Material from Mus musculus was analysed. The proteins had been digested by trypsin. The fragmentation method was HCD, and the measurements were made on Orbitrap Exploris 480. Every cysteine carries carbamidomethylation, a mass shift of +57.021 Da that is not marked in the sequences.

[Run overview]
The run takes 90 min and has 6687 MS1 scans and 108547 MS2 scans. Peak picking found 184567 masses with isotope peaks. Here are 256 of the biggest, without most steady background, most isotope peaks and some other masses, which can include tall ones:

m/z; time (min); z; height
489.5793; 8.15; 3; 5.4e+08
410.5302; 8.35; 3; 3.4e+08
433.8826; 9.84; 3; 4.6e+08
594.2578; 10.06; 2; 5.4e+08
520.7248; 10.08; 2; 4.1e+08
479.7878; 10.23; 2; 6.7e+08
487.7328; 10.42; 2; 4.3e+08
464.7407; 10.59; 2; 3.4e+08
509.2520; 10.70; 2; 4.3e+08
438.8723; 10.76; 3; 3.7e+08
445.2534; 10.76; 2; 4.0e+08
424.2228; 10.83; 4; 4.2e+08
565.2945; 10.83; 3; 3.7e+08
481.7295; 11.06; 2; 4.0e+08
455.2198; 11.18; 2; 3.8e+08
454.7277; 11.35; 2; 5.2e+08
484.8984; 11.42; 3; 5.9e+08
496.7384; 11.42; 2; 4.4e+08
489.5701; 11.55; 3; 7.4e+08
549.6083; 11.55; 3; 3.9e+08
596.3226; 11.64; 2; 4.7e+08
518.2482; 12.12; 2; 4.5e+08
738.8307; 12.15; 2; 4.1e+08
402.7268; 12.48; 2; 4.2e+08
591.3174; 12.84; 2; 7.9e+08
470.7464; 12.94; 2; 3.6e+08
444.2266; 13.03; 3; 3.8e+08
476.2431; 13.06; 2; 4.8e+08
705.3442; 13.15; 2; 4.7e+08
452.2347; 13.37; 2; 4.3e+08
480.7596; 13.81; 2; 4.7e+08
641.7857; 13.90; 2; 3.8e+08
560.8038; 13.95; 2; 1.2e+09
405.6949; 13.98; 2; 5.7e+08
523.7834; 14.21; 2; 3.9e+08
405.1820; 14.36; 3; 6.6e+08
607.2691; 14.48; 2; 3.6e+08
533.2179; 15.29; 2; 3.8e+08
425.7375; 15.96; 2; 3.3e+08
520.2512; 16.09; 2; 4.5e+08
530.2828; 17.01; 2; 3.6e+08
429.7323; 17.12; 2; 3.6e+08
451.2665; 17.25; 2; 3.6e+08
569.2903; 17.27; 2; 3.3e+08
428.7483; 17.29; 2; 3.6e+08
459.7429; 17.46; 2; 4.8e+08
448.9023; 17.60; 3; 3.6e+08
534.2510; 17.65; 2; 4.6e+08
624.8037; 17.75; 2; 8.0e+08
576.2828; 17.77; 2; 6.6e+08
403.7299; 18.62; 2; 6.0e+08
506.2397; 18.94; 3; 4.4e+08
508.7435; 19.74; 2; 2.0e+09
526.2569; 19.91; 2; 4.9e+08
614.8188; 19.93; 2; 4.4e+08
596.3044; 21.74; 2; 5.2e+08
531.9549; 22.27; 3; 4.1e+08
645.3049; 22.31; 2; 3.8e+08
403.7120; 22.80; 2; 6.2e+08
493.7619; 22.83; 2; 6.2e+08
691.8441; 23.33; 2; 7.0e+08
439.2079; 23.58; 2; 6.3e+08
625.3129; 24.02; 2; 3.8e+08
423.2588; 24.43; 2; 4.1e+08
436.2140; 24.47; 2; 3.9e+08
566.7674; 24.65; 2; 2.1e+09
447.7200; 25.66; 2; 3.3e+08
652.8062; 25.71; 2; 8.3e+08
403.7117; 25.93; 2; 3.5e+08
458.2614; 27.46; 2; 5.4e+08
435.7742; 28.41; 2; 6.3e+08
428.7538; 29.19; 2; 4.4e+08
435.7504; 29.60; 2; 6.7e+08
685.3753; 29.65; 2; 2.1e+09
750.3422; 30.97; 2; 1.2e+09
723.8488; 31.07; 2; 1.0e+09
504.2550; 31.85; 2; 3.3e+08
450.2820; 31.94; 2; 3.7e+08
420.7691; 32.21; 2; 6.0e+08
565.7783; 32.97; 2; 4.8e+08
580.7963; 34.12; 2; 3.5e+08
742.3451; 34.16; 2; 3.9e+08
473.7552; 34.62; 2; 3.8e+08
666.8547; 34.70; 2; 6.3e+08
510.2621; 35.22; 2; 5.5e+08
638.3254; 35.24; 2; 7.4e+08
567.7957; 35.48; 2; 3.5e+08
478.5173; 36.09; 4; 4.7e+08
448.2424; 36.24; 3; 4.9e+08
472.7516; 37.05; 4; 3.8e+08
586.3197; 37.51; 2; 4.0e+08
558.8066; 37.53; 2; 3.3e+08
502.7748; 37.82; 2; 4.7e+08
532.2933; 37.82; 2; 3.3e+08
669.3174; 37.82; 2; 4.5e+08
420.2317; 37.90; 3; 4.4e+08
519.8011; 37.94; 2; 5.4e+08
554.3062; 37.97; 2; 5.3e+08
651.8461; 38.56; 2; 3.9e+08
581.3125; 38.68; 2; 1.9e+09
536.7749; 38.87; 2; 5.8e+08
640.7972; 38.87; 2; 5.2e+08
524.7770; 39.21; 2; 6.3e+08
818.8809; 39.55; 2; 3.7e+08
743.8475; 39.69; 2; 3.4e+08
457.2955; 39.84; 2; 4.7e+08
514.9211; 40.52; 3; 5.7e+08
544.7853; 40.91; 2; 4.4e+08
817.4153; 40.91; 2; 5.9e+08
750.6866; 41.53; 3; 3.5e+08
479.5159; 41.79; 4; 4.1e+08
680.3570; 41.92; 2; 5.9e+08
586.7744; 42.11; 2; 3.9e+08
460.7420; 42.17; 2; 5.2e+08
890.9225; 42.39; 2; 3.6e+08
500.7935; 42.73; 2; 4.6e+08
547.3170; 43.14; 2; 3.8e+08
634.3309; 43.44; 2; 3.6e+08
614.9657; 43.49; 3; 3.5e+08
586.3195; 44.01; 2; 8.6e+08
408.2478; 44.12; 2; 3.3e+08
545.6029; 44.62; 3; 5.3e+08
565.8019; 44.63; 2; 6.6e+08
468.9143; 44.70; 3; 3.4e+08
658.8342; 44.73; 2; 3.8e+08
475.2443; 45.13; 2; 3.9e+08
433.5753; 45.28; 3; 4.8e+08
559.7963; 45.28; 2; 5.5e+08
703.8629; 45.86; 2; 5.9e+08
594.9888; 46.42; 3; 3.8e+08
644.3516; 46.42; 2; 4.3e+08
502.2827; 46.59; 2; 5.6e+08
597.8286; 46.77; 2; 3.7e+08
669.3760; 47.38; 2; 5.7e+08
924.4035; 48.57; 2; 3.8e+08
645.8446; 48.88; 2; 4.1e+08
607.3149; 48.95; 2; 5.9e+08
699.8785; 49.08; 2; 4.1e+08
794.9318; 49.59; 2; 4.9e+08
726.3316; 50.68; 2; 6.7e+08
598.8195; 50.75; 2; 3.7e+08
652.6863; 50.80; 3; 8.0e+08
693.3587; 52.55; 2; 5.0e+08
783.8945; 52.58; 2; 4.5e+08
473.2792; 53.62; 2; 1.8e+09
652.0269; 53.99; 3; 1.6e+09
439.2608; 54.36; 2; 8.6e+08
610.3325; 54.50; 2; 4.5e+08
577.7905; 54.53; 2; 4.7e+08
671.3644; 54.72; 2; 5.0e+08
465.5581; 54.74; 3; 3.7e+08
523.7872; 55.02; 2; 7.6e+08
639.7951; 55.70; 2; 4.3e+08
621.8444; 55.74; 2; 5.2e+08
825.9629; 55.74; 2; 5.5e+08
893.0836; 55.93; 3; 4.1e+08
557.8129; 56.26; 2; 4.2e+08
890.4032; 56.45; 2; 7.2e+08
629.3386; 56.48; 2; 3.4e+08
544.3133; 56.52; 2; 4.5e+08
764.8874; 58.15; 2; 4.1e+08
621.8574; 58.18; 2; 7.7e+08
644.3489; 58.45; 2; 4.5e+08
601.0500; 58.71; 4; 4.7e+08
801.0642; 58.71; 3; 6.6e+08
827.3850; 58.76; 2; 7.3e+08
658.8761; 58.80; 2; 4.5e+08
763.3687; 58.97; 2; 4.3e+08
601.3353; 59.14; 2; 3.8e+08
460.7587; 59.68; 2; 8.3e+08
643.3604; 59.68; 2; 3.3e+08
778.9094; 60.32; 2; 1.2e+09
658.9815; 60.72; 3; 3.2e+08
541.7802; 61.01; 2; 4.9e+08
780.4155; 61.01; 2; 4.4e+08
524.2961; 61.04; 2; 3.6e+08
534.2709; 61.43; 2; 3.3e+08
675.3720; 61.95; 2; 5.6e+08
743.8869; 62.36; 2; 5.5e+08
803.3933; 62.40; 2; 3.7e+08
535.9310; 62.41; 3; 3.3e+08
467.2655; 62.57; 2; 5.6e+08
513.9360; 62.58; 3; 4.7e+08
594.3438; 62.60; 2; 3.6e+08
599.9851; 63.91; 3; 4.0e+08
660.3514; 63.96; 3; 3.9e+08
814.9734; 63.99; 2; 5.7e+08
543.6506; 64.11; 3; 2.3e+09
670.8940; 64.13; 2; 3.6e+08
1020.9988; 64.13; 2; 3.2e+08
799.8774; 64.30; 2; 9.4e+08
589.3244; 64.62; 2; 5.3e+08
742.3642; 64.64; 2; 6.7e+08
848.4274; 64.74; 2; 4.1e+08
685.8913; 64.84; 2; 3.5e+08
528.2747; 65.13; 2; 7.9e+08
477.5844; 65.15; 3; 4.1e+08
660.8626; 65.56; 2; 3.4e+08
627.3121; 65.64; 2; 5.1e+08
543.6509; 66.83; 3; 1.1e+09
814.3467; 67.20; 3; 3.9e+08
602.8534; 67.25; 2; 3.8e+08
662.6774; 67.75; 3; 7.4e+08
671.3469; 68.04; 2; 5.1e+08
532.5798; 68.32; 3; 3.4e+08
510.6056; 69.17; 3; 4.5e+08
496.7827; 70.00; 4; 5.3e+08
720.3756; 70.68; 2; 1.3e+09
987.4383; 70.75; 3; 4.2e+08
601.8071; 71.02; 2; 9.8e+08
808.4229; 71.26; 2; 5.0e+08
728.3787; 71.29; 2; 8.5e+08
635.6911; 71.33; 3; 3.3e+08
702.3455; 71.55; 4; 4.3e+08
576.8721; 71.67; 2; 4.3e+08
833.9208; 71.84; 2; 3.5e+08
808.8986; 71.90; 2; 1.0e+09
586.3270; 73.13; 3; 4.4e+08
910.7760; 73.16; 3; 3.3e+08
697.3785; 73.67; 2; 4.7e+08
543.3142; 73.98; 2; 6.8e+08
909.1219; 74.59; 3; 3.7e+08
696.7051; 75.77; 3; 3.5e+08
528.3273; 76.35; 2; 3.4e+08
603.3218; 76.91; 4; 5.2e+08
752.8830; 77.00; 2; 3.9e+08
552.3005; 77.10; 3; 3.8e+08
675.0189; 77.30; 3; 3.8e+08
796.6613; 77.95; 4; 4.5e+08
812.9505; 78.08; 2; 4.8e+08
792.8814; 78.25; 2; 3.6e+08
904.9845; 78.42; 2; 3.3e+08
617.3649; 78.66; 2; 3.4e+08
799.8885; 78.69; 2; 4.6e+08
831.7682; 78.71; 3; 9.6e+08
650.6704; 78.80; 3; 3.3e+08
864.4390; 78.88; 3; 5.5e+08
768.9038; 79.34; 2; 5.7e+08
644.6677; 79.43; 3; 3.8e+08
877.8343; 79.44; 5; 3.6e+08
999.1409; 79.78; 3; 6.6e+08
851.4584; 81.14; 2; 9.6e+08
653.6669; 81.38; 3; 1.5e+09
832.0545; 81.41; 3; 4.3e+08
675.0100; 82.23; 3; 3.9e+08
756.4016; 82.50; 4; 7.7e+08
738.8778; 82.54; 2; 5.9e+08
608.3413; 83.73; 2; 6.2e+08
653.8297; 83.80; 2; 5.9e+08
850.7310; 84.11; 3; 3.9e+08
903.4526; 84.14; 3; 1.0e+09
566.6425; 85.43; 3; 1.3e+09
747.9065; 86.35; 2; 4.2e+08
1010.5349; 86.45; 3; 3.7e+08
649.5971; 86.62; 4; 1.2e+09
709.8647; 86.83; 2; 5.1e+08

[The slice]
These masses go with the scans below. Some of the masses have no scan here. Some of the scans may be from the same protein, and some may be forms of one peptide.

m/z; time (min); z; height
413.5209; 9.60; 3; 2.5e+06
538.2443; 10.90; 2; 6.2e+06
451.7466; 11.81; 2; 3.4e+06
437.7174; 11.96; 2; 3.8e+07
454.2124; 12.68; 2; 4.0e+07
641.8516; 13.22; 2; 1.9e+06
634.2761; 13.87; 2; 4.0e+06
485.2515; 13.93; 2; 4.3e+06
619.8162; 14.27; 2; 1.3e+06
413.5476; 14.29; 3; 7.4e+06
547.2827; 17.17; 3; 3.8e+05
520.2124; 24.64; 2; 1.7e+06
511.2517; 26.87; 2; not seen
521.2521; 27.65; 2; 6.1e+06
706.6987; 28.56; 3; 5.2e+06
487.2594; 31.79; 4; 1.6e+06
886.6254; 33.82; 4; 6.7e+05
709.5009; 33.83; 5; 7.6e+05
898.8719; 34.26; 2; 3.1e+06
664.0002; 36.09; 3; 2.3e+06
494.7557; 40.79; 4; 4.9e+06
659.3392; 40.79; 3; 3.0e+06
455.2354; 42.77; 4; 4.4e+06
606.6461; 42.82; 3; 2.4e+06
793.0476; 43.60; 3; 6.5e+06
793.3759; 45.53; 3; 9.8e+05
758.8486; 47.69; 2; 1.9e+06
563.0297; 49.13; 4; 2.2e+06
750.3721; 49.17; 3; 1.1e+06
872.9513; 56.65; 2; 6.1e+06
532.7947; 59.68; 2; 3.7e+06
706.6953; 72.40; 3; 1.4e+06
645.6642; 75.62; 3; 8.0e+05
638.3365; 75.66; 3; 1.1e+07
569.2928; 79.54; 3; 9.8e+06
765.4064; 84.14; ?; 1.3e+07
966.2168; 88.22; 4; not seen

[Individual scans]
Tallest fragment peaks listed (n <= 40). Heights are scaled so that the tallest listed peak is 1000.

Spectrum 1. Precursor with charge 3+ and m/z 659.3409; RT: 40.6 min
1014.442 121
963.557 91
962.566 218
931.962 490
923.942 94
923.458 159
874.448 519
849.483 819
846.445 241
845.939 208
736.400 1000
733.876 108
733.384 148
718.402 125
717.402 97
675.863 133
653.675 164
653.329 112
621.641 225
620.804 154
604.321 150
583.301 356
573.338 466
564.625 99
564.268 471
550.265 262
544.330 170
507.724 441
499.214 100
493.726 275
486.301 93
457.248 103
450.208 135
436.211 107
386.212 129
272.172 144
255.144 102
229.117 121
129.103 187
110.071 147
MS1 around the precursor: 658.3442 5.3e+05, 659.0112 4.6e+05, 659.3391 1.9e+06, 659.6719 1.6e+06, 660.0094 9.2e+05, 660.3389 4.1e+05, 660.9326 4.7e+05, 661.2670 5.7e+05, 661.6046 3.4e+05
Candidate: LN(+0.98)GPQDHNHLLYSTIPR, very strong
Fragment ions:
y6 736.400
y7 849.483
y15^2 874.448
y16^2 931.962
b10^2 564.268
y5 573.338
b9^2 507.724
y15^3 583.301
y14^2 13C 846.445
y16^3 621.641
y8 962.566
y14^2 845.939
y16-NH3^2 923.458
b11^2 620.804
y12^2 733.384
immonium H 110.071
y2 272.172
y11^2 675.863
b9 1014.442
b2 229.117
precursor-H2O^3 653.329
y2-NH3 255.144
b9-NH3^2 499.214
y4 486.301

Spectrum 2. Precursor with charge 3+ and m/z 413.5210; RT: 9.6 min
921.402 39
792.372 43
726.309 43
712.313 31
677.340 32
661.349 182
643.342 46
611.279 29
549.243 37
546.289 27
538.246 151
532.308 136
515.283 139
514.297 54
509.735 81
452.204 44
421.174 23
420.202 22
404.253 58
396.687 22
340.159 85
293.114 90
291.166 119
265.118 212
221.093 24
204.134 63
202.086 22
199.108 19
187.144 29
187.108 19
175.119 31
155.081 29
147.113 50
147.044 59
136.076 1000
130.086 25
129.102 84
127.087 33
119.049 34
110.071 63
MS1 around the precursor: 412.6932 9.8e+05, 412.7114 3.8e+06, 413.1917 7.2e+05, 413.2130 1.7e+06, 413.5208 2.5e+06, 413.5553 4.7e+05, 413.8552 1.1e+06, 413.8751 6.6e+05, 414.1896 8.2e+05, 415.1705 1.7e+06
Candidate: YGPEDKENMR, very strong
Fragment ions:
immonium Y 136.076
y9^2 538.246
y8^3 340.159
y8^2 509.735
y7-H2O^2 452.204
y6 792.372
y7 921.402
y4 549.243
internal-GP-CO 127.087
y5 677.340
y1 175.119
internal-GP 155.081
b2 221.093
y3 420.202
y6^2 396.687

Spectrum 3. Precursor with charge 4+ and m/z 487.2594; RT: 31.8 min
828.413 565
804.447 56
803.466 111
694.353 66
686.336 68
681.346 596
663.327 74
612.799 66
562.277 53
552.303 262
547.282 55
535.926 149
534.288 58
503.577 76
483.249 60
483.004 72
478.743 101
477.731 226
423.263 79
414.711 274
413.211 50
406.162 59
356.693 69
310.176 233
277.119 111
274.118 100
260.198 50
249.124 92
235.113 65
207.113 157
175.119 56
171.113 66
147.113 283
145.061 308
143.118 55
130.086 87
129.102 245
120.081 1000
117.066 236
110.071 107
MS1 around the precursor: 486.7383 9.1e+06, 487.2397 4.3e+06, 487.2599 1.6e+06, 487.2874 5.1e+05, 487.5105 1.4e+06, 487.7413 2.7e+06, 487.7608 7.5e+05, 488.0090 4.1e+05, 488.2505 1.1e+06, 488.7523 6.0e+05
Candidate: KVIPHFTATADAFKEDR, very strong
Fragment ions:
immonium F 120.081
y14^3 535.926
immonium H 110.071
y13^3 503.577
precursor-NH3^4 483.004
y12^2 686.336
y5 694.353
y11^2 612.799
y1 175.119
y4 547.282
y10^2 562.277
Apparently also in the isolation window: GSFEEIYK, charge 2, m/z 486.74; its peaks: b2 145.061, y1 147.113, y2 310.176, y3 423.263, y4 552.303, y5 681.346, y6 828.413

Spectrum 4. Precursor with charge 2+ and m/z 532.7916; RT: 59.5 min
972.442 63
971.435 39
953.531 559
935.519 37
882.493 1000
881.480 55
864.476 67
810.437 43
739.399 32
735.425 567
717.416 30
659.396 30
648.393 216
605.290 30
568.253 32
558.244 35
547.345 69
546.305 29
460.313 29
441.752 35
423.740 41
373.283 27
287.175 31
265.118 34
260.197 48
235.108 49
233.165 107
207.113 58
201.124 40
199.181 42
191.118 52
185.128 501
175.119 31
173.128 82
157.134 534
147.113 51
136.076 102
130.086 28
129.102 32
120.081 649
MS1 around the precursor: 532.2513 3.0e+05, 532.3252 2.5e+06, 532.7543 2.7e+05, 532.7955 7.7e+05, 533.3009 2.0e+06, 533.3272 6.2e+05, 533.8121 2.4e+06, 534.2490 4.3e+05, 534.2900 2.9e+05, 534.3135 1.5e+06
Candidate: EYILWAAAK, moderate
Fragment ions:
immonium Y 136.076
y1 147.113
y2-NH3 201.124
y8 935.519
a2 265.118
y1-H2O 129.102
y6 659.396
y5 546.305
y1-NH3 130.086

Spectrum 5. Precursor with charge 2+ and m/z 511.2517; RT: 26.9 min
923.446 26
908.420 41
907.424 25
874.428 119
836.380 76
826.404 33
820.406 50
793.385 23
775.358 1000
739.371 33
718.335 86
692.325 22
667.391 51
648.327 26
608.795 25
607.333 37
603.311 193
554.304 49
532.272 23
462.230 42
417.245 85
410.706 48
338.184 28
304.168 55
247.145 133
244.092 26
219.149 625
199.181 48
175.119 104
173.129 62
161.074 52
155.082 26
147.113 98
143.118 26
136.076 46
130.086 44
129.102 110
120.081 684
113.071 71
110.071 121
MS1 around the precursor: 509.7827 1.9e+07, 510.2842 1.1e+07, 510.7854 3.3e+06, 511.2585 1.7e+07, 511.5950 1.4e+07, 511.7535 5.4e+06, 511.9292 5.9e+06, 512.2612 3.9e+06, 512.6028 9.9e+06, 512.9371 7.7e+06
Candidate: FVGDADLER, very strong
Fragment ions:
y7 775.358
immonium F 120.081
a2 219.149
y5 603.311
b2 247.145
y8 874.428
y1 175.119
b7 718.335
y3 417.245
b3 304.168
internal-GDA 244.092
y4 532.272

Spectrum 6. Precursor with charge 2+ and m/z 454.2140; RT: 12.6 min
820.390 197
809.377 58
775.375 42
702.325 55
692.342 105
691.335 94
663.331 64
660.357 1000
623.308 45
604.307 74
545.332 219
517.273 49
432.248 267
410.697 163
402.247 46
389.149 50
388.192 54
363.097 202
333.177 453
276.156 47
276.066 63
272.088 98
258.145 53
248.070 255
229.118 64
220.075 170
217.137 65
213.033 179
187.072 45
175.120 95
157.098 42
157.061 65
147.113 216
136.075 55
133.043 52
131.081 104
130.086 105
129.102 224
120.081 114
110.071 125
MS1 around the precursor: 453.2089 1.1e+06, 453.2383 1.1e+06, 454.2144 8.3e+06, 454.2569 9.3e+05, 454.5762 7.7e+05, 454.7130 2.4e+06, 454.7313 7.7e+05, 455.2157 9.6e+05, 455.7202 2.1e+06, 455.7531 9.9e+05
Candidate: SCDLVGEK, very strong
Fragment ions:
y6 660.357
y3 333.177
y4 432.248
b2 248.070
y1-H2O 129.102
y5 545.332
y1 147.113
b3 363.097
y7 820.390
a2 220.075
y7^2 410.697
y1-NH3 130.086
internal-DL 229.118
internal-CD 276.066
y2-H2O 258.145
immonium C(cam) 133.043
internal-CDL 389.149
y2 276.156
internal-GE 187.072
internal-VG 157.098
Apparently also in the isolation window: LKGELESSDQVR, charge 3, m/z 454.24; its peaks: y1 175.120, y3 402.247, y4 517.273, y5 604.307, y6 691.335

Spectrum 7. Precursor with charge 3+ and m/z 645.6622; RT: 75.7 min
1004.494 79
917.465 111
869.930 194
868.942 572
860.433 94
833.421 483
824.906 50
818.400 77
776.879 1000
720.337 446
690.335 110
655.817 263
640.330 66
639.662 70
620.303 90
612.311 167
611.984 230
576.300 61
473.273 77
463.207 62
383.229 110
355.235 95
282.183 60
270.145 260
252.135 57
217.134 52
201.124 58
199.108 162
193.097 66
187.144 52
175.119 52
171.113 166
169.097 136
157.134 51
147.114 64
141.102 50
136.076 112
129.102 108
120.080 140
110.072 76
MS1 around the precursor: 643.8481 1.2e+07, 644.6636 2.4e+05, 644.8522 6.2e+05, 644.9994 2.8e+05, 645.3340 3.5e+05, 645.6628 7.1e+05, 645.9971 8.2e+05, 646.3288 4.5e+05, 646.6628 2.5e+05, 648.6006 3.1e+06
Candidate: unassigned

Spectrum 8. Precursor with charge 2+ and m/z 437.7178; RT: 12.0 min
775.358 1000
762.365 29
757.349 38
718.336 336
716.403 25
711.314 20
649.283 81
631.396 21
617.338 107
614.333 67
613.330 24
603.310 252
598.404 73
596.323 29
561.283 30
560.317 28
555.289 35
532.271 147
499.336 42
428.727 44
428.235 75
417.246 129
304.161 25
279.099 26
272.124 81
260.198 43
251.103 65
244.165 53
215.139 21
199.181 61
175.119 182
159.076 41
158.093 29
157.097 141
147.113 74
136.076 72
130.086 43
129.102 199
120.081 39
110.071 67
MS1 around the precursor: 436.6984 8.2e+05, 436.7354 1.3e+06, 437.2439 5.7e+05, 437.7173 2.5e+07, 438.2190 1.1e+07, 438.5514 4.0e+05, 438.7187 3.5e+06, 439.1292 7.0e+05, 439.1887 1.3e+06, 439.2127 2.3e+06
Relative to scan 5, this peptide measures about 147.07 Da lighter. Shared peaks include scan 5's y1, y3, y4, y5 and y7. Shifted by that mass: that scan's b3 to 157.097 (b2 here).
Candidate: VGDADLER, very strong
Fragment ions:
y7 775.358
y6 718.336
y5 603.310
a2 129.102
y1 175.119
y4 532.271
b2 157.097
y3 417.246
b3 272.124
y7-H2O 757.349
y1-NH3 158.093
y2 304.161

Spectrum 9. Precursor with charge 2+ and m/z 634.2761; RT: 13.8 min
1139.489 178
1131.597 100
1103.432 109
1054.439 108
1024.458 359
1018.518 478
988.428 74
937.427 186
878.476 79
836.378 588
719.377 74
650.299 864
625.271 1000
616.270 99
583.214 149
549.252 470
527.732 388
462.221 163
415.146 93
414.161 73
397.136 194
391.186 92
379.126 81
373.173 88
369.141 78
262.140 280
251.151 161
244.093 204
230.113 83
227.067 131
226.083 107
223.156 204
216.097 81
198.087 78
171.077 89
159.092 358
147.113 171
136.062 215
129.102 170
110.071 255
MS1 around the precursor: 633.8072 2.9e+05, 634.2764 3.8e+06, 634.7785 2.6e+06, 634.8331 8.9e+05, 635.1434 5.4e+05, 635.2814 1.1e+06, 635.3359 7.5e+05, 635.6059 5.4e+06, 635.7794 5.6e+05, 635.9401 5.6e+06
Candidate: QDSTWTSAEDK, very strong
Fragment ions:
precursor-H2O^2 625.271
y6 650.299
y7 836.378
y5 549.252
y9 1024.458
immonium W 159.092
y2 262.140
b2 244.093
y8 937.427
y10 1139.489
y1 147.113
y1-H2O 129.102
y4 462.221
b2-NH3 227.067
b10-H2O 1103.432
b2-H2O 226.083
b4-NH3 415.146
y3 391.186
y3-H2O 373.173
a2 216.097
b4-H2O 414.161

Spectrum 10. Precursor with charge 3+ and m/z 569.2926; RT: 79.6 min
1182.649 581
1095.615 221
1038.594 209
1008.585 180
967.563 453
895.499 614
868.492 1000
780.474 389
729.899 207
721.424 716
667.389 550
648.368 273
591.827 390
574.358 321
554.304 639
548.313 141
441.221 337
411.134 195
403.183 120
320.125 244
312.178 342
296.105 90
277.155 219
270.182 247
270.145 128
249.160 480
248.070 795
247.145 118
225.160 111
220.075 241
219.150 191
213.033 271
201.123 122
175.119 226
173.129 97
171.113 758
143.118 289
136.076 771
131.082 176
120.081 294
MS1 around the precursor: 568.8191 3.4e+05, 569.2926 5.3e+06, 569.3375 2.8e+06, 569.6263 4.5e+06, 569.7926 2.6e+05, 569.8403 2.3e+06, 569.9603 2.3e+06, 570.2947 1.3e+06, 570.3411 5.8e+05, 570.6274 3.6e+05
Candidate: SCYLSSLDLLLEHR, very strong
Fragment ions:
b2 248.070
immonium Y 136.076
y4 554.304
y7 895.499
y10 1182.649
y5 667.389
internal-YL-CO 249.160
y10^2 591.827
y6 780.474
y2 312.178
y3 441.221
y11^2 648.368
a2 220.075
y1 175.119
y9 1095.615
internal-YL 277.155
y12^2 729.899
b3 411.134
y8 1008.585
y9^2 548.313
internal-LS 201.123
internal-SSLD 403.183
internal-LS-CO 173.129
Apparently also in the isolation window: VAVFFGGLSIK, charge 2, m/z 569.34; its peaks: b2 171.113, b3 270.182, y6 574.358, y7 721.424, y8 868.492, y9 967.563, y10 1038.594

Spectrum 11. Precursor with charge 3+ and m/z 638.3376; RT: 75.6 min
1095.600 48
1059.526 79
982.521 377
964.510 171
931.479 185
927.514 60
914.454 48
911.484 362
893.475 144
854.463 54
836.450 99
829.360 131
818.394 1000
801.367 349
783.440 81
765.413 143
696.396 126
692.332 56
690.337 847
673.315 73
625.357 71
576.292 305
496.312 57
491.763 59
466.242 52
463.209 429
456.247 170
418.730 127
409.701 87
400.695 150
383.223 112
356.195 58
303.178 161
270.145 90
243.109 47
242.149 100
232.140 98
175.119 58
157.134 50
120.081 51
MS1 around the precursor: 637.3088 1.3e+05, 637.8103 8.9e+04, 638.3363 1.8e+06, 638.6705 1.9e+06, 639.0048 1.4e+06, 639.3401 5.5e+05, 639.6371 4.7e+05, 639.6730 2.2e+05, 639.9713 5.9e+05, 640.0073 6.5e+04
Candidate: TPAILEASAGAIQNLCAGR, very strong
Fragment ions:
y7 818.394
y6 690.337
y4 463.209
b11 982.521
b10 911.484
y7-NH3 801.367
y5 576.292
y8 931.479
b11-H2O 964.510
y3 303.178
b10-H2O 893.475
b8-H2O 765.413
b7 696.396
a3 242.149
b9-H2O 836.450
y2 232.140
b3 270.145
y7^2 409.701
y6-NH3 673.315
b6 625.357
y1 175.119
internal-IQN 356.195
b5 496.312
b9 854.463
y8^2 466.242
y8-NH3 914.454
b12 1095.600
internal-QN 243.109

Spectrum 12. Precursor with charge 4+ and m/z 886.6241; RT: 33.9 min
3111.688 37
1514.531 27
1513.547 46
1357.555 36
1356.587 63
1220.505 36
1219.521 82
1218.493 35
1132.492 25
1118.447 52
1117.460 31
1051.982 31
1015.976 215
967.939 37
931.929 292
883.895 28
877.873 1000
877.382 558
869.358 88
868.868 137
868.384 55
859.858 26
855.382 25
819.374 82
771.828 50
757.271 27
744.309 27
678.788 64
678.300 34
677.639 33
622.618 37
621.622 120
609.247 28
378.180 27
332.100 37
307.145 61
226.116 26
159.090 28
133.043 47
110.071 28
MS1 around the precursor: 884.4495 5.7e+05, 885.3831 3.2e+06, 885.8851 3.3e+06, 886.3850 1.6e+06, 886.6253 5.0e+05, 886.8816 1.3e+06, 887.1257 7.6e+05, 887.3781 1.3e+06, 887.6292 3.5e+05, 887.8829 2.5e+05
Candidate: GNCFCYGHASQCAPAPGAPAHAEGMVHGACICK, weak
Fragment ions:
y18^2 931.929
y20^2 1015.976
y18^3 621.622
y15^2 819.374
y2 307.145
immonium C(cam) 133.043
b13 1513.547
b3 332.100
immonium H 110.071
b13^2 757.271

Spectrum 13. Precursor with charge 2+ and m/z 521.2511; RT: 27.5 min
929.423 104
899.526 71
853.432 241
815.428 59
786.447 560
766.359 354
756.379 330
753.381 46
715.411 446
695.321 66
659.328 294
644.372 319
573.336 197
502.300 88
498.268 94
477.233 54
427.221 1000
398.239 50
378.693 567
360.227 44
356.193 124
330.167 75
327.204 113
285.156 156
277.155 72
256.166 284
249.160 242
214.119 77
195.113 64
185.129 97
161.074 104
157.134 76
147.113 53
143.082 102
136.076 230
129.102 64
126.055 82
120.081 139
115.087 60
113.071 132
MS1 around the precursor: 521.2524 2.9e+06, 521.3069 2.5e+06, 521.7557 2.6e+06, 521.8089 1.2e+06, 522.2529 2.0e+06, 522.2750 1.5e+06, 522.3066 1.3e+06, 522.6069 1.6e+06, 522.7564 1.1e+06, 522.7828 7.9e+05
Candidate: GMPPPSNWR, strong
Fragment ions:
y7^2 427.221
y6^2 378.693
y6 756.379
y5 659.328
y7 853.432
a2 161.074
y5^2 330.167
Apparently also in the isolation window: AAIAAAAAAAAAK, charge 2, m/z 521.31; its peaks: b2 143.082, y1 147.113, b3 256.166, b4 327.204, y4 360.227, b5 398.239, y6 502.300, y7 573.336, y8 644.372, y9 715.411, y10 786.447, y11 899.526

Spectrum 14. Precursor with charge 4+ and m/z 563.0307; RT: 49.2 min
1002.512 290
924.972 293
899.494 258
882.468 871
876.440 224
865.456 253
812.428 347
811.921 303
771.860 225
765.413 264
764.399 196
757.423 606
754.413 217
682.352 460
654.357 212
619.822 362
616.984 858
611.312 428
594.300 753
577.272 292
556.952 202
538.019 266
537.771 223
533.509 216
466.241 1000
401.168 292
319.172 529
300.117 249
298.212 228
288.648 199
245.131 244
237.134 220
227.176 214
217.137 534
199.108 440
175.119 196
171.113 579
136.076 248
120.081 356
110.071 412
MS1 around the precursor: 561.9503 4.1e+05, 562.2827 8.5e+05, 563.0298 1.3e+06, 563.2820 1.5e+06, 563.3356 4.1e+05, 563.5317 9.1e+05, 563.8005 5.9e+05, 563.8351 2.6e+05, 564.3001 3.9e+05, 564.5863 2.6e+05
Candidate: TPSDPENGLVHVHTGIQFGSR as its M+1 isotope, strong
Fragment ions:
y4 466.241
y5 594.300
a2 171.113
y3 319.172
b2 199.108
y11-NH3^2 611.312
immonium H 110.071
y11^2 619.822
immonium F 120.081
b4 401.168
y5-NH3 577.272
y9 1002.512
y8 865.456
internal-PSD 300.117
internal-VH 237.134
y14^2 754.413
y5-H2O^2 288.648
y1 175.119
y7 764.399

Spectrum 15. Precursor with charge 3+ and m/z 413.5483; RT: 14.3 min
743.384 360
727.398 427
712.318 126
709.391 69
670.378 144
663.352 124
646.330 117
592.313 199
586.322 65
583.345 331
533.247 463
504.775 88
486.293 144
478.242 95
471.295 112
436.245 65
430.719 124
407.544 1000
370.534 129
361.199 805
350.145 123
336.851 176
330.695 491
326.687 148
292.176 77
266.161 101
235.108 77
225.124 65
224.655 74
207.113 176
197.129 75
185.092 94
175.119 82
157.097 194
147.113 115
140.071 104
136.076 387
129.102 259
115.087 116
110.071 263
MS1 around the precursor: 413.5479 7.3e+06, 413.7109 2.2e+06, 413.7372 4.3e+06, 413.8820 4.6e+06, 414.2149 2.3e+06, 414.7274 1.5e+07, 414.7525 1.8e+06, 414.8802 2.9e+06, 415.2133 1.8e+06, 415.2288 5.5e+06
Candidate: ETHKPLGDWR, very strong
Fragment ions:
precursor-H2O^3 407.544
y2 361.199
y4 533.247
y6 743.384
immonium H 110.071
y8^3 336.851
y9^3 370.534
b8-H2O^2 430.719
b3-H2O 350.145
y5 646.330
internal-HK 266.161
b4-H2O 478.242
y8^2 504.775
y1 175.119
y7^2 436.245
Apparently also in the isolation window: VGSPPLEK, charge 2, m/z 413.74; its peaks: y1 147.113, b2 157.097, y4 486.293, y5 583.345, y6 670.378, y7 727.398

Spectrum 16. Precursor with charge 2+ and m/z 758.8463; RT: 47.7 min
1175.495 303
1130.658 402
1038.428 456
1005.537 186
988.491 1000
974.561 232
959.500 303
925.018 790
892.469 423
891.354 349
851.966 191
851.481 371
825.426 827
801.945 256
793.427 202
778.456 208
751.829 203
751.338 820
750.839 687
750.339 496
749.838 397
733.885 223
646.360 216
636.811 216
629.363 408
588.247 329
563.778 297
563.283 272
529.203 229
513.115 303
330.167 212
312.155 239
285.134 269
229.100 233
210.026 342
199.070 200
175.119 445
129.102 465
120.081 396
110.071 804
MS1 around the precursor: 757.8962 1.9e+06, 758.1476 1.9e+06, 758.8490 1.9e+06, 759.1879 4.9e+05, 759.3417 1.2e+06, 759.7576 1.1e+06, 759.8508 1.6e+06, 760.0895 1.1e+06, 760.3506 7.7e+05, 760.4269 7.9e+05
Candidate: EDFHYGMVVTYR, strong
Fragment ions:
y8 988.491
y7 825.426
precursor-NH3^2 13C2 751.338
immonium H 110.071
precursor-NH3^2 13C 750.839
precursor-NH3^2 750.339
y1 175.119
precursor-H2O^2 749.838
immonium F 120.081
y9^2 563.283
b4 529.203
y10^2 636.811

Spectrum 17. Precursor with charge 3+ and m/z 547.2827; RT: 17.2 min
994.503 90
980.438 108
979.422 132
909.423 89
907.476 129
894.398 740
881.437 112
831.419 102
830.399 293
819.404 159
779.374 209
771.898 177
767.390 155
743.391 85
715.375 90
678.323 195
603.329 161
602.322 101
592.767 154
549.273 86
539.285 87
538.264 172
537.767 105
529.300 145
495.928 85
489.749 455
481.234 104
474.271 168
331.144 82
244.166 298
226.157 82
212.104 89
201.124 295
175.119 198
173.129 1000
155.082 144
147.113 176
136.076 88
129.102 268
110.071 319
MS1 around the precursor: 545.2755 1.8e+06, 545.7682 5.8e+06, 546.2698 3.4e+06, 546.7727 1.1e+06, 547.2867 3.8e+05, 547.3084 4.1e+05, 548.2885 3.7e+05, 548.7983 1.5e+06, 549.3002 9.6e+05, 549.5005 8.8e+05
Candidate: PGPVSAHSPCGHVLPK, strong
Fragment ions:
immonium H 110.071
y2 244.166
y1-H2O 129.102
y15^2 771.898
y1 147.113
b12^2 592.767
b2 155.082
y8 907.476
y9 994.503
y14^3 495.928
y14^2 743.391
y2-H2O 226.157

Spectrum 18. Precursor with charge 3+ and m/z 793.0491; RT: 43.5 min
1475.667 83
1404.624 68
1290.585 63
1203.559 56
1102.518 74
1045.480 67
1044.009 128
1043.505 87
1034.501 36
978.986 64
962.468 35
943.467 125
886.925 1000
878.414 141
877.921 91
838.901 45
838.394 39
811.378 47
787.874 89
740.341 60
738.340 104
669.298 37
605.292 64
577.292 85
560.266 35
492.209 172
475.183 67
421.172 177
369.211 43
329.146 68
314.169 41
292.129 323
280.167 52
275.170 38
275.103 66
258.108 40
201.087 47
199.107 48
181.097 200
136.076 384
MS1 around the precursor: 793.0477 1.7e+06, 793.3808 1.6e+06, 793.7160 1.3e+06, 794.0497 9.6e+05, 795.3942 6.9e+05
Candidate: YQEALPTVANSTGPHAASCFGAK, very strong
Fragment ions:
y18^2 886.925
immonium Y 136.076
b2 292.129
internal-PT-H2O 181.097
b3 421.172
b4 492.209
y18-NH3^2 878.414
y21^2 13C 1044.009
y19^2 943.467
y15^2 738.340
y18-H2O^2 877.921
y16^2 787.874
y21^2 1043.505
y15 1475.667
y11 1102.518
internal-QEA 329.146
y14 1404.624
b4-NH3 475.183
y10 1045.480
b2-NH3 275.103
b5 605.292
y20^2 978.986
y13 1290.585
y7 740.341
y12 1203.559
internal-PT 199.107
y8 811.378
internal-EA 201.087
y17^2 13C 838.901
internal-PTVA 369.211
internal-EAL 314.169
internal-QE 258.108
y17^2 838.394
y3 275.170
y6 669.298
y21-H2O^2 1034.501

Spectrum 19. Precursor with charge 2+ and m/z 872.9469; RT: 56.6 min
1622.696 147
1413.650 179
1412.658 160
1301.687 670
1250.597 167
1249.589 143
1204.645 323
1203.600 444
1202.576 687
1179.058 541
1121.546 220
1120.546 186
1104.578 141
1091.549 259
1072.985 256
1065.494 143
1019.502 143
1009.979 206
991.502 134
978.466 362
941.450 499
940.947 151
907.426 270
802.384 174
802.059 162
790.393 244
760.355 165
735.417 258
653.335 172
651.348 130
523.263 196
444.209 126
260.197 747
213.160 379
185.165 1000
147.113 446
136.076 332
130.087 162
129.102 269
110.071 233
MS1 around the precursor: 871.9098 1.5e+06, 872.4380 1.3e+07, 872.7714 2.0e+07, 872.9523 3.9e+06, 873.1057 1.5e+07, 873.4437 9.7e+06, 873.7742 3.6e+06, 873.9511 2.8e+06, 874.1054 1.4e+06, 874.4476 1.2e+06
Candidate: VTNEPILAFSQGSPER, strong
Fragment ions:
y12 1301.687
y9 978.466
y11 1204.645
y8 907.426
y10 1091.549
y7 760.355
y12^2 651.348
b4 444.209
Apparently also in the isolation window: LVSGIQHPGSAGVYETTQHFMDIK, charge 3, m/z 872.44; its peaks: y1 147.113, b2 213.160, y2 260.197, y5 653.335, b7 735.417, y6 790.393, y8 1019.502, b12 1104.578, y9 1120.546, y10 1249.589, y11 1412.658

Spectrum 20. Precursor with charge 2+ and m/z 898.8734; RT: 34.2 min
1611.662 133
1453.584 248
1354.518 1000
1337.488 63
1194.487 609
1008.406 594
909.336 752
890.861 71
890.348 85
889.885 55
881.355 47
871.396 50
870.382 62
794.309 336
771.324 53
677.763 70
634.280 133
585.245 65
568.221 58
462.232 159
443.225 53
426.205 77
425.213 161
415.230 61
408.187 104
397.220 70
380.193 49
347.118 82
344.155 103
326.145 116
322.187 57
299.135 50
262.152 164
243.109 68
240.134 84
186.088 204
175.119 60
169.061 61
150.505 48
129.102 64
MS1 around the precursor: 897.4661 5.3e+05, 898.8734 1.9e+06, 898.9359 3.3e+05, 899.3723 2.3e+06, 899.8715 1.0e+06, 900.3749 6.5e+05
Candidate: GQGTVCWVDCGDAESR, very strong
Fragment ions:
y11 1354.518
y8 909.336
y10 1194.487
y9 1008.406
y7 794.309
y12 1453.584
b2 186.088
y2 262.152
b5-H2O 425.213
y4 462.232
y6 634.280
y14 1611.662
b4-H2O 326.145
b4 344.155
internal-CW 347.118
y11^2 677.763
b3 243.109
b6-H2O 585.245
y11-NH3 1337.488
b2-NH3 169.061
a5 415.230
y1 175.119
b7-H2O 771.324
b5 443.225

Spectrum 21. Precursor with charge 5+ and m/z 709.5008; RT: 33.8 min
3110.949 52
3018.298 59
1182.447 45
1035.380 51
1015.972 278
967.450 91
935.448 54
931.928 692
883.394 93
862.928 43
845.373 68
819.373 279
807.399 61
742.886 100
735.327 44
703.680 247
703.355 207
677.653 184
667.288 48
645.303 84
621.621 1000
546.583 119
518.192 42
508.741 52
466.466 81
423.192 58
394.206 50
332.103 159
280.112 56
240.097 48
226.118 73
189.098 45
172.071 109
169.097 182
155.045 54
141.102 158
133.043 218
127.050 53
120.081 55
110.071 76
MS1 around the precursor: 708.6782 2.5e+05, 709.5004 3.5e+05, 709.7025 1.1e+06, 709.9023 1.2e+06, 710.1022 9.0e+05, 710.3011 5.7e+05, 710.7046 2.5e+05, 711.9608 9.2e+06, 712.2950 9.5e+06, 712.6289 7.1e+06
Candidate: GNCFCYGHASQCAPAPGAPAHAEGMVHGACICK, strong
Fragment ions:
y18^3 621.621
y18^2 931.928
y15^2 819.373
y20^2 1015.972
immonium C(cam) 133.043
y20^3 677.653
internal-AP 169.097
b3 332.103
internal-AP-CO 141.102
y15^3 546.583
b2 172.071
y17^2 883.394
y19^2 967.450
y19^3 645.303
immonium H 110.071
internal-APG 226.118
y7 845.373
y7^2 423.192
immonium F 120.081
b2-NH3 155.045
internal-PAPGA 394.206
y13^2 735.327

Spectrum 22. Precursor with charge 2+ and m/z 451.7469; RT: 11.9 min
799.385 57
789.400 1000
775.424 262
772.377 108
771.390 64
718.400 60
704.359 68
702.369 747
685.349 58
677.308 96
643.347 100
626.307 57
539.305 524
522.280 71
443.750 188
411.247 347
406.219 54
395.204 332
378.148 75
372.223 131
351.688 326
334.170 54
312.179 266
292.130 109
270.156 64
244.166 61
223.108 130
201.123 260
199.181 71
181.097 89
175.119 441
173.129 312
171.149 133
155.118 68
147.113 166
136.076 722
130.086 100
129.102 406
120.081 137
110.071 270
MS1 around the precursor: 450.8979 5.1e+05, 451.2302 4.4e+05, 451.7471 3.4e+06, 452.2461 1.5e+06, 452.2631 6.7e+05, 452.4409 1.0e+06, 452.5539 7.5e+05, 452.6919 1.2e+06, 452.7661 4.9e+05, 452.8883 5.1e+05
Candidate: LSYQVHR, very strong
Fragment ions:
y6 789.400
y5 702.369
immonium Y 136.076
y4 539.305
y1 175.119
y3 411.247
y6^2 395.204
y5^2 351.688
a2 173.129
immonium H 110.071
y2 312.179
b2 201.123
internal-YQ 292.130
y6-NH3 772.377
y4-NH3 522.280
y6-H2O 771.390
y4^2 270.156
y5-NH3 685.349

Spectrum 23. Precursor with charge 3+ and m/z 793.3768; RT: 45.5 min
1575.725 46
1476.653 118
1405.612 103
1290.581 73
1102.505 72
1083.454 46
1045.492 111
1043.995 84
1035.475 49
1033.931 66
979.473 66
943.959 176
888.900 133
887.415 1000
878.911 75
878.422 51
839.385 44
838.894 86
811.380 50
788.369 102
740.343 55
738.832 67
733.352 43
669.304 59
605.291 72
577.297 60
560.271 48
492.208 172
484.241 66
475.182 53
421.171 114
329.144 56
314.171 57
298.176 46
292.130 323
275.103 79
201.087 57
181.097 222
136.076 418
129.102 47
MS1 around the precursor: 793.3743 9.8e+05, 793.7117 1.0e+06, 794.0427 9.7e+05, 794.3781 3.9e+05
Against scan 18, the neutral mass is about 0.98 Da heavier. Shared peaks include that scan's b4, b5, y6, y7, y8, y10, y11 and y13. Moved by the same mass, divided by the ion's charge: scan 18's y14 to 1405.612, y15 to 1476.653, y15^2 to 738.832, y16^2 to 788.369, y17^2 to 838.894.
Candidate: YQEALPTVAN(+0.98)STGPHAASCFGAK, very strong
Fragment ions:
y18^2 887.415
immonium Y 136.076
b2 292.130
y19^2 943.959
b4 492.208
y15 1476.653
b3 421.171
y10 1045.492
y14 1405.612
y16^2 788.369
y17^2 838.894
y21^2 1043.995
b2-NH3 275.103
y18-NH3^2 878.911
y13 1290.581
b5 605.291
y11 1102.505
y15^2 738.832
y20^2 979.473
internal-PTVAN(+0.98) 484.241
a5 577.297
y6 669.304
internal-EA 201.087
internal-EAL 314.171
internal-QEA 329.144
y7 740.343
b4-NH3 475.182
y18-H2O^2 878.422
y8 811.380
y21-NH3^2 1035.475
y1-H2O 129.102
internal-PTV 298.176
y16 1575.725

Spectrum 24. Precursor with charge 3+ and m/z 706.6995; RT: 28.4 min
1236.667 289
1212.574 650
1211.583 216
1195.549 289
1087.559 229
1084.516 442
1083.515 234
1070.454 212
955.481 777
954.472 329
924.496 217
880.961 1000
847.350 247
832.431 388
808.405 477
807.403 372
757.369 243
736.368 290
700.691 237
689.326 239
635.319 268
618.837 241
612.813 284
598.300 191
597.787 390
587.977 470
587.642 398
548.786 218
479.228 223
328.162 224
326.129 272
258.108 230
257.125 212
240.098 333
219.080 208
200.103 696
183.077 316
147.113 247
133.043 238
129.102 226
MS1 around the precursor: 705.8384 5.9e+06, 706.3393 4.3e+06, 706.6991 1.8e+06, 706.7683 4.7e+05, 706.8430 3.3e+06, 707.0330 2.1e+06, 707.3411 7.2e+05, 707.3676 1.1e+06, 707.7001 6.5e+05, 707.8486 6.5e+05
Candidate: QQTPPGLCPLAGNSVHADKK, strong
Fragment ions:
y17^2 880.961
y9 955.481
y17^3 13C 587.977
y17^3 587.642
y16^2 832.431
b2-NH3 240.098
y12 1236.667
y1 147.113
y12^2 618.837
immonium C(cam) 133.043
precursor-H2O^3 700.691
y1-H2O 129.102
b2 257.125
Apparently also in the isolation window: AQQEFATGVMSNK, charge 2, m/z 705.84; its peaks: b2 200.103, b3 328.162, y4 479.228, y6 635.319, y7 736.368, y8 807.403, y9 954.472, y10 1083.515

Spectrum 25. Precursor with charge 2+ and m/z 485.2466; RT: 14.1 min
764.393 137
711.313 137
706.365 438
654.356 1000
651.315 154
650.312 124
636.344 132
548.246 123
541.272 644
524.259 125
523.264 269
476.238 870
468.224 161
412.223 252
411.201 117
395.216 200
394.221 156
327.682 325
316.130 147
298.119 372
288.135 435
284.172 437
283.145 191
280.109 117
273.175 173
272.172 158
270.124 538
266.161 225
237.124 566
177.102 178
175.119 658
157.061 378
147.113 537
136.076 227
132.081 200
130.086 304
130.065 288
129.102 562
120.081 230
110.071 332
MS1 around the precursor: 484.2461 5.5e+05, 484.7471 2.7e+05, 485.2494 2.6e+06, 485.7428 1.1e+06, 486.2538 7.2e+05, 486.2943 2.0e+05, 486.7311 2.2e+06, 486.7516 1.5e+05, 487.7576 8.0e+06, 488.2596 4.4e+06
Candidate: EWLEQHK, strong
Fragment ions:
y5 654.356
precursor-H2O^2 476.238
y4 541.272
y1-H2O 129.102
y1 147.113
y2 284.172
a2 288.135
b2-H2O 298.119
immonium H 110.071
y5^2 327.682
y1-NH3 130.086
y4-H2O 523.264
y2-H2O 266.161
y3-H2O 394.221
b2 316.130
y5-H2O 636.344
b3-H2O 411.201

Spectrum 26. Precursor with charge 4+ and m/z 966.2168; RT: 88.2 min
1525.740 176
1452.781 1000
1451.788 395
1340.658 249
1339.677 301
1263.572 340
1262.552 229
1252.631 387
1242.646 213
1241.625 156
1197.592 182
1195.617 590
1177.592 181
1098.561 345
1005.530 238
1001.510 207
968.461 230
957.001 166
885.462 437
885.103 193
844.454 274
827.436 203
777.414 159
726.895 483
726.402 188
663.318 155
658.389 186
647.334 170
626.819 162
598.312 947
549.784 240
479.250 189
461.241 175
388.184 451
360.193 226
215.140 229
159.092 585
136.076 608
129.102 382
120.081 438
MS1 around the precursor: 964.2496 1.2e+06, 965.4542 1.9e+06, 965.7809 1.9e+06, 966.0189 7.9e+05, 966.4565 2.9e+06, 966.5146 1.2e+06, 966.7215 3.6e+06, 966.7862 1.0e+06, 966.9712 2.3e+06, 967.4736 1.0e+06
Candidate: ALFNLVGEPSLYCTSNDGEIGVWSGPPPQCIELNK, weak
Fragment ions:
y10^2 598.312
immonium Y 136.076
y10 1195.617
immonium W 159.092
immonium F 120.081
y11 1252.631
y1-H2O 129.102
y9 1098.561
y12 1339.677
b8 844.454
y9^2 549.784
y8 1001.510
b8-NH3 827.436
b6 658.389
y10-H2O 1177.592
y13 1525.740
internal-PSLY 461.241
y11^2 626.819

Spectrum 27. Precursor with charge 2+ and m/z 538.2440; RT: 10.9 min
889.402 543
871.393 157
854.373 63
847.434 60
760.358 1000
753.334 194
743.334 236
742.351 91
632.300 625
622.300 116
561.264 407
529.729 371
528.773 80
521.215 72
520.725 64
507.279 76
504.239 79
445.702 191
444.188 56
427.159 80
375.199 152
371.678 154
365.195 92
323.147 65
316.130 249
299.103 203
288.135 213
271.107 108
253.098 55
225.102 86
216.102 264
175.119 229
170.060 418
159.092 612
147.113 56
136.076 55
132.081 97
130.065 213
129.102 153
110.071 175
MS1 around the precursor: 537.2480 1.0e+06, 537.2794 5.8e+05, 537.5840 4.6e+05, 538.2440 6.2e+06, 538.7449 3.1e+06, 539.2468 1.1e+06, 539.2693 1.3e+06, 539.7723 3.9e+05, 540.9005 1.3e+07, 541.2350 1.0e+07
Candidate: WEQAGEAER, very strong
Fragment ions:
y7 760.358
y6 632.300
immonium W 159.092
y8 889.402
y5 561.264
precursor-NH3^2 529.729
b2 316.130
y7-NH3 743.334
y1 175.119
a2 288.135
y8-H2O 871.393
y7-H2O^2 371.678
y3 375.199
y7-H2O 742.351
b3-NH3 427.159
y4 504.239
b3 444.188

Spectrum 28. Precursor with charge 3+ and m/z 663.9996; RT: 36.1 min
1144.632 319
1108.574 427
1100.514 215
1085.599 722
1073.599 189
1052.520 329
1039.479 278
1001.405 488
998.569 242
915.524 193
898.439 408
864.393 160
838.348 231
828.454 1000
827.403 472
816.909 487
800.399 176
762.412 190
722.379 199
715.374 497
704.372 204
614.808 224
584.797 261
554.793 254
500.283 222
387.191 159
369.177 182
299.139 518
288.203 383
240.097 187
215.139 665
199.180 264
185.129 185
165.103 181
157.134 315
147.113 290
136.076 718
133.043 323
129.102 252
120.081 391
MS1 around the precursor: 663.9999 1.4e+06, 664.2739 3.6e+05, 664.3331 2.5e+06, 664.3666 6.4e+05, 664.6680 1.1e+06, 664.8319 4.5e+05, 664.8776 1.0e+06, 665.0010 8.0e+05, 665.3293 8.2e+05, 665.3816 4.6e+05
Against scan 24, this peptide measures about 128.10 Da lighter. The peaks in common include scan 24's y1. Shifted by that mass, divided by the ion's charge: that scan's y12 to 1108.574 (y11 here), y12^2 to 554.793 (y11^2 here), y17^2 to 816.909 (y16^2 here).
Candidate: QQTPPGLCPLAGNSVHADK, strong
Fragment ions:
y16^2 816.909
y8 827.403
y11 1108.574
y9 898.439
immonium C(cam) 133.043
y1 147.113
y11^2 554.793
y1-H2O 129.102
b7-H2O 704.372
b7 722.379
b2-NH3 240.097
b8-H2O 864.393
Apparently also in the isolation window: EISGIINAQASPK, charge 2, m/z 664.37; its peaks: y7 715.374, y8 828.454, y10 998.569, y11 1085.599

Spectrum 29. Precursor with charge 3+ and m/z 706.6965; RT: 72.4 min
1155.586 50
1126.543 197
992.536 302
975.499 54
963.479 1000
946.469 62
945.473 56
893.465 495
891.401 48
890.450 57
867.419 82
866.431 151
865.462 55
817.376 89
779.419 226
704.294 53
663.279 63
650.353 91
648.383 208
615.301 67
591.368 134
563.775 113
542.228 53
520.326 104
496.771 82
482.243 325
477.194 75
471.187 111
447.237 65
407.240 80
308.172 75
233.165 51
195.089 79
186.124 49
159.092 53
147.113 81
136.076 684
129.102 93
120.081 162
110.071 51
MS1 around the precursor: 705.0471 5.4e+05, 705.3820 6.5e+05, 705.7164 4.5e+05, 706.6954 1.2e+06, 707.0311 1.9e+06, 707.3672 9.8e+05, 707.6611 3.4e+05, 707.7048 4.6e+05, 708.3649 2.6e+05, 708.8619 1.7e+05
Candidate: GHIVLAGMNVYPSEFENIK, very strong
Fragment ions:
y8 963.479
immonium Y 136.076
b9 893.465
y8^2 482.243
b10 992.536
b8 779.419
b7 648.383
y9 1126.543
immonium F 120.081
y7 866.431
b6 591.368
y9^2 563.775
b5 520.326
y1-H2O 129.102
y5 650.353
b10^2 496.771
y1 147.113
b4 407.240
b2 195.089
b3 308.172
b9^2 447.237
y8-H2O 13C 946.469
y8-H2O 945.473
b10-NH3 975.499
internal-PSEFEN 704.294
immonium H 110.071

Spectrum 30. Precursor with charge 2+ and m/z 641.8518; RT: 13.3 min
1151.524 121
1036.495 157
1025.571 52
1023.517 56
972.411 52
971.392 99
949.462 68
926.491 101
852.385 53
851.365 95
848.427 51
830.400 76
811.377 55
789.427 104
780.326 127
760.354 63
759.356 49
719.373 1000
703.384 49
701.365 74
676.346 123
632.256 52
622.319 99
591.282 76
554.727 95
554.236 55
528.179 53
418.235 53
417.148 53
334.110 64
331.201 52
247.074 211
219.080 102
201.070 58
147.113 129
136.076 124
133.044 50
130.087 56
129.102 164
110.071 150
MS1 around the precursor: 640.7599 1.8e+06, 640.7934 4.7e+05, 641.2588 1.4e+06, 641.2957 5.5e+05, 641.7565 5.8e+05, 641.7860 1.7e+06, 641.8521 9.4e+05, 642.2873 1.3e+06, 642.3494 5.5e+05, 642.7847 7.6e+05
Candidate: KEVHLGACGALK, very strong
Fragment ions:
y1-H2O 129.102
immonium H 110.071
y1 147.113
y7 676.346
y8 789.427
y9 926.491
b10 1023.517
y1-NH3 130.087
y10 1025.571
immonium C(cam) 133.044
Apparently also in the isolation window: MDSTEPPYSQK, charge 2, m/z 641.79; its peaks: b2 247.074, b3 334.110, y5 622.319, y6 719.373, y8 949.462, y9 1036.495, y10 1151.524

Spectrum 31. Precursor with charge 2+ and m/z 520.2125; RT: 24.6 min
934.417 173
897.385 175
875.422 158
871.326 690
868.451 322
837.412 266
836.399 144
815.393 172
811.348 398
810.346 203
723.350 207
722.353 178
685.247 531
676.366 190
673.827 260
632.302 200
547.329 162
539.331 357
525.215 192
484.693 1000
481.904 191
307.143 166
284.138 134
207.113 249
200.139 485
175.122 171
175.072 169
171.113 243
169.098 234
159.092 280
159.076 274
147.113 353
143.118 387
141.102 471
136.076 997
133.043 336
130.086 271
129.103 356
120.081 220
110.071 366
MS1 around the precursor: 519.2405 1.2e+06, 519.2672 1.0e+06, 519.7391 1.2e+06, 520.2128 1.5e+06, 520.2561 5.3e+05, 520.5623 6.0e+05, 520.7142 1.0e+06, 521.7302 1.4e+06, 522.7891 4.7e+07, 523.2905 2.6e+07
Candidate: APWCSMCK, very strong
Fragment ions:
y7^2 484.693
y6 871.326
y5 685.247
a2 141.102
y1-H2O 129.103
y1 147.113
immonium C(cam) 133.043
immonium W 159.092
y1-NH3 130.086
b2 169.098
y4 525.215
y2 307.143

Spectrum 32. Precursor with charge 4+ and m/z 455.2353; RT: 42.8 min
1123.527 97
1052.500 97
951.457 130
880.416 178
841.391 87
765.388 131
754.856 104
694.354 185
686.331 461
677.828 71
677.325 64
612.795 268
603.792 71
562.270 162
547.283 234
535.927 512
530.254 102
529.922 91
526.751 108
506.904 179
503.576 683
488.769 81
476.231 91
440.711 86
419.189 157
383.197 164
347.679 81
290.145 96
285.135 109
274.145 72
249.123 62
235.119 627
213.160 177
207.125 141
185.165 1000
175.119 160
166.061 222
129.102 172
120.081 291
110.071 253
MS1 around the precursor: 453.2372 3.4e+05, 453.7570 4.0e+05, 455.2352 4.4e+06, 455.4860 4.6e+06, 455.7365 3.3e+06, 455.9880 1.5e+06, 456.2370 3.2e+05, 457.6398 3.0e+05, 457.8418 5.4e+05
Against scan 3, this peptide measures about 128.10 Da lighter. Recurring here: scan 3's y1, y4, y5, y10^2, y11^2, y12^2, y13^3 and y14^3.
Candidate: VIPHFTATADAFKEDR, very strong
Fragment ions:
a2 185.165
y13^3 503.576
internal-PH 235.119
y14^3 535.927
y12^2 686.331
immonium F 120.081
y11^2 612.795
immonium H 110.071
y4 547.283
y5 694.354
y7 880.416
b2 213.160
y6^2 383.197
y10^2 562.270
y1 175.119
y3 419.189
internal-PH-CO 207.125
y6 765.388
y8 951.457
internal-HF 285.135
y9^2 526.751
y13^2 754.856
y4-NH3 530.254
y9 1052.500
y10 1123.527
y2 290.145
y8^2 476.231
y7^2 440.711
y5^2 347.679
y4^2 274.145
y11-H2O^2 603.792
y5-NH3 677.325
internal-FT 249.123

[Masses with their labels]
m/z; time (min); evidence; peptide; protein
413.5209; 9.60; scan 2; YGPEDKENMR; Enpp4
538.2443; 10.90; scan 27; WEQAGEAER; H2-K1
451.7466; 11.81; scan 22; LSYQVHR; Ctnnd1
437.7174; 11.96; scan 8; VGDADLER; Ctnnd1
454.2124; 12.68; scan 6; SCDLVGEK; M6pr
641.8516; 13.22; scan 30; KEVHLGACGALK; Ctnnd1
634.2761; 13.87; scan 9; QDSTWTSAEDK; Cr1l
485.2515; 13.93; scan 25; EWLEQHK; Macrod1
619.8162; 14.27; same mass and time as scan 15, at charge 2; ETHKPLGDWR; Aldh4a1
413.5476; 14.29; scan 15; ETHKPLGDWR; Aldh4a1
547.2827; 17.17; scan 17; PGPVSAHSPCGHVLPK; Lamb2
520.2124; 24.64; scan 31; APWCSMCK; Pdia5
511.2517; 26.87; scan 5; FVGDADLER; Ctnnd1
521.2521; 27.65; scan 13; GMPPPSNWR; Ctnnd1
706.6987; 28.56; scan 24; QQTPPGLCPLAGNSVHADKK; Rexo2
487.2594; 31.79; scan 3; KVIPHFTATADAFKEDR; Pdia5
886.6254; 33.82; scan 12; GNCFCYGHASQCAPAPGAPAHAEGMVHGACICK (uncertain); Lamb2, if the peptide is right
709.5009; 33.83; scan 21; GNCFCYGHASQCAPAPGAPAHAEGMVHGACICK; Lamb2
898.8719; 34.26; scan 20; GQGTVCWVDCGDAESR; Pdia5
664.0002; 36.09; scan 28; QQTPPGLCPLAGNSVHADK; Rexo2
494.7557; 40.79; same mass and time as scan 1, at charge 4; LN(+0.98)GPQDHNHLLYSTIPR; Ctnnd1
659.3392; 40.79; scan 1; LN(+0.98)GPQDHNHLLYSTIPR; Ctnnd1
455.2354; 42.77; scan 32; VIPHFTATADAFKEDR; Pdia5
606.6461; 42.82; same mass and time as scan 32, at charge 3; VIPHFTATADAFKEDR; Pdia5
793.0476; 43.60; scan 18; YQEALPTVANSTGPHAASCFGAK; Ctnnd1
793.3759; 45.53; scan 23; YQEALPTVAN(+0.98)STGPHAASCFGAK; Ctnnd1
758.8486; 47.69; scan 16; EDFHYGMVVTYR; Cr1l
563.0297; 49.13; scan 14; TPSDPENGLVHVHTGIQFGSR as its M+1 isotope; Cr1l
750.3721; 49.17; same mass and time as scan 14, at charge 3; TPSDPENGLVHVHTGIQFGSR as its M+1 isotope; Cr1l
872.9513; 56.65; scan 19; VTNEPILAFSQGSPER; Aldh4a1
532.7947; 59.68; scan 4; EYILWAAAK (uncertain); Pi4ka, if the peptide is right
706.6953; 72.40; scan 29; GHIVLAGMNVYPSEFENIK; Pdia5
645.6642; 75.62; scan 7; unknown; -
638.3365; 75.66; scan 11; TPAILEASAGAIQNLCAGR; Ctnnd1
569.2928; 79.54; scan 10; SCYLSSLDLLLEHR; Macrod1
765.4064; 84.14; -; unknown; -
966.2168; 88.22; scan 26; ALFNLVGEPSLYCTSNDGEIGVWSGPPPQCIELNK (uncertain); Cr1l, if the peptide is right

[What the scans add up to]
- Scans 1, 5, 8, 11, 13, 18, 22, 23 and 30: 8 peptides of Catenin delta-1 (Ctnnd1, P30999). These scans cover residues 69-77, 85-101, 356-364, 422-433, 586-592, 600-622 and 677-695 of its 938 residues.
- Scans 3, 20, 29, 31 and 32: 5 peptides of Protein disulfide-isomerase A5 (Pdia5, Q921X9). These scans cover residues 74-89, 177-184, 199-217 and 429-445 of its 517 residues.
- Scans 9, 14 and 16: 3 peptides of Complement component receptor 1-like protein (Cr1l, Q64735). These scans cover residues 130-140, 148-168 and 225-236 of its 483 residues. Scan 26 may belong here too.
- Scans 10 and 25: 2 peptides of ADP-ribose glycohydrolase MACROD1 (Macrod1, Q922B1). These scans cover residues 243-256 and 287-293 of its 323 residues.
- Scans 15 and 19: 2 peptides of Delta-1-pyrroline-5-carboxylate dehydrogenase, mitochondrial (Aldh4a1, Q8CHT0). These scans cover residues 31-46 and 548-557 of its 562 residues.
- Scans 17 and 21: 2 peptides of Laminin subunit beta-2 (Lamb2, Q61292). These scans cover residues 284-316 and 648-663 of its 1799 residues. Scan 12 may belong here too.
- Scans 24 and 28: 2 peptides of Oligoribonuclease, mitochondrial (Rexo2, Q9D8S4). These scans cover residues 130-149 of its 237 residues.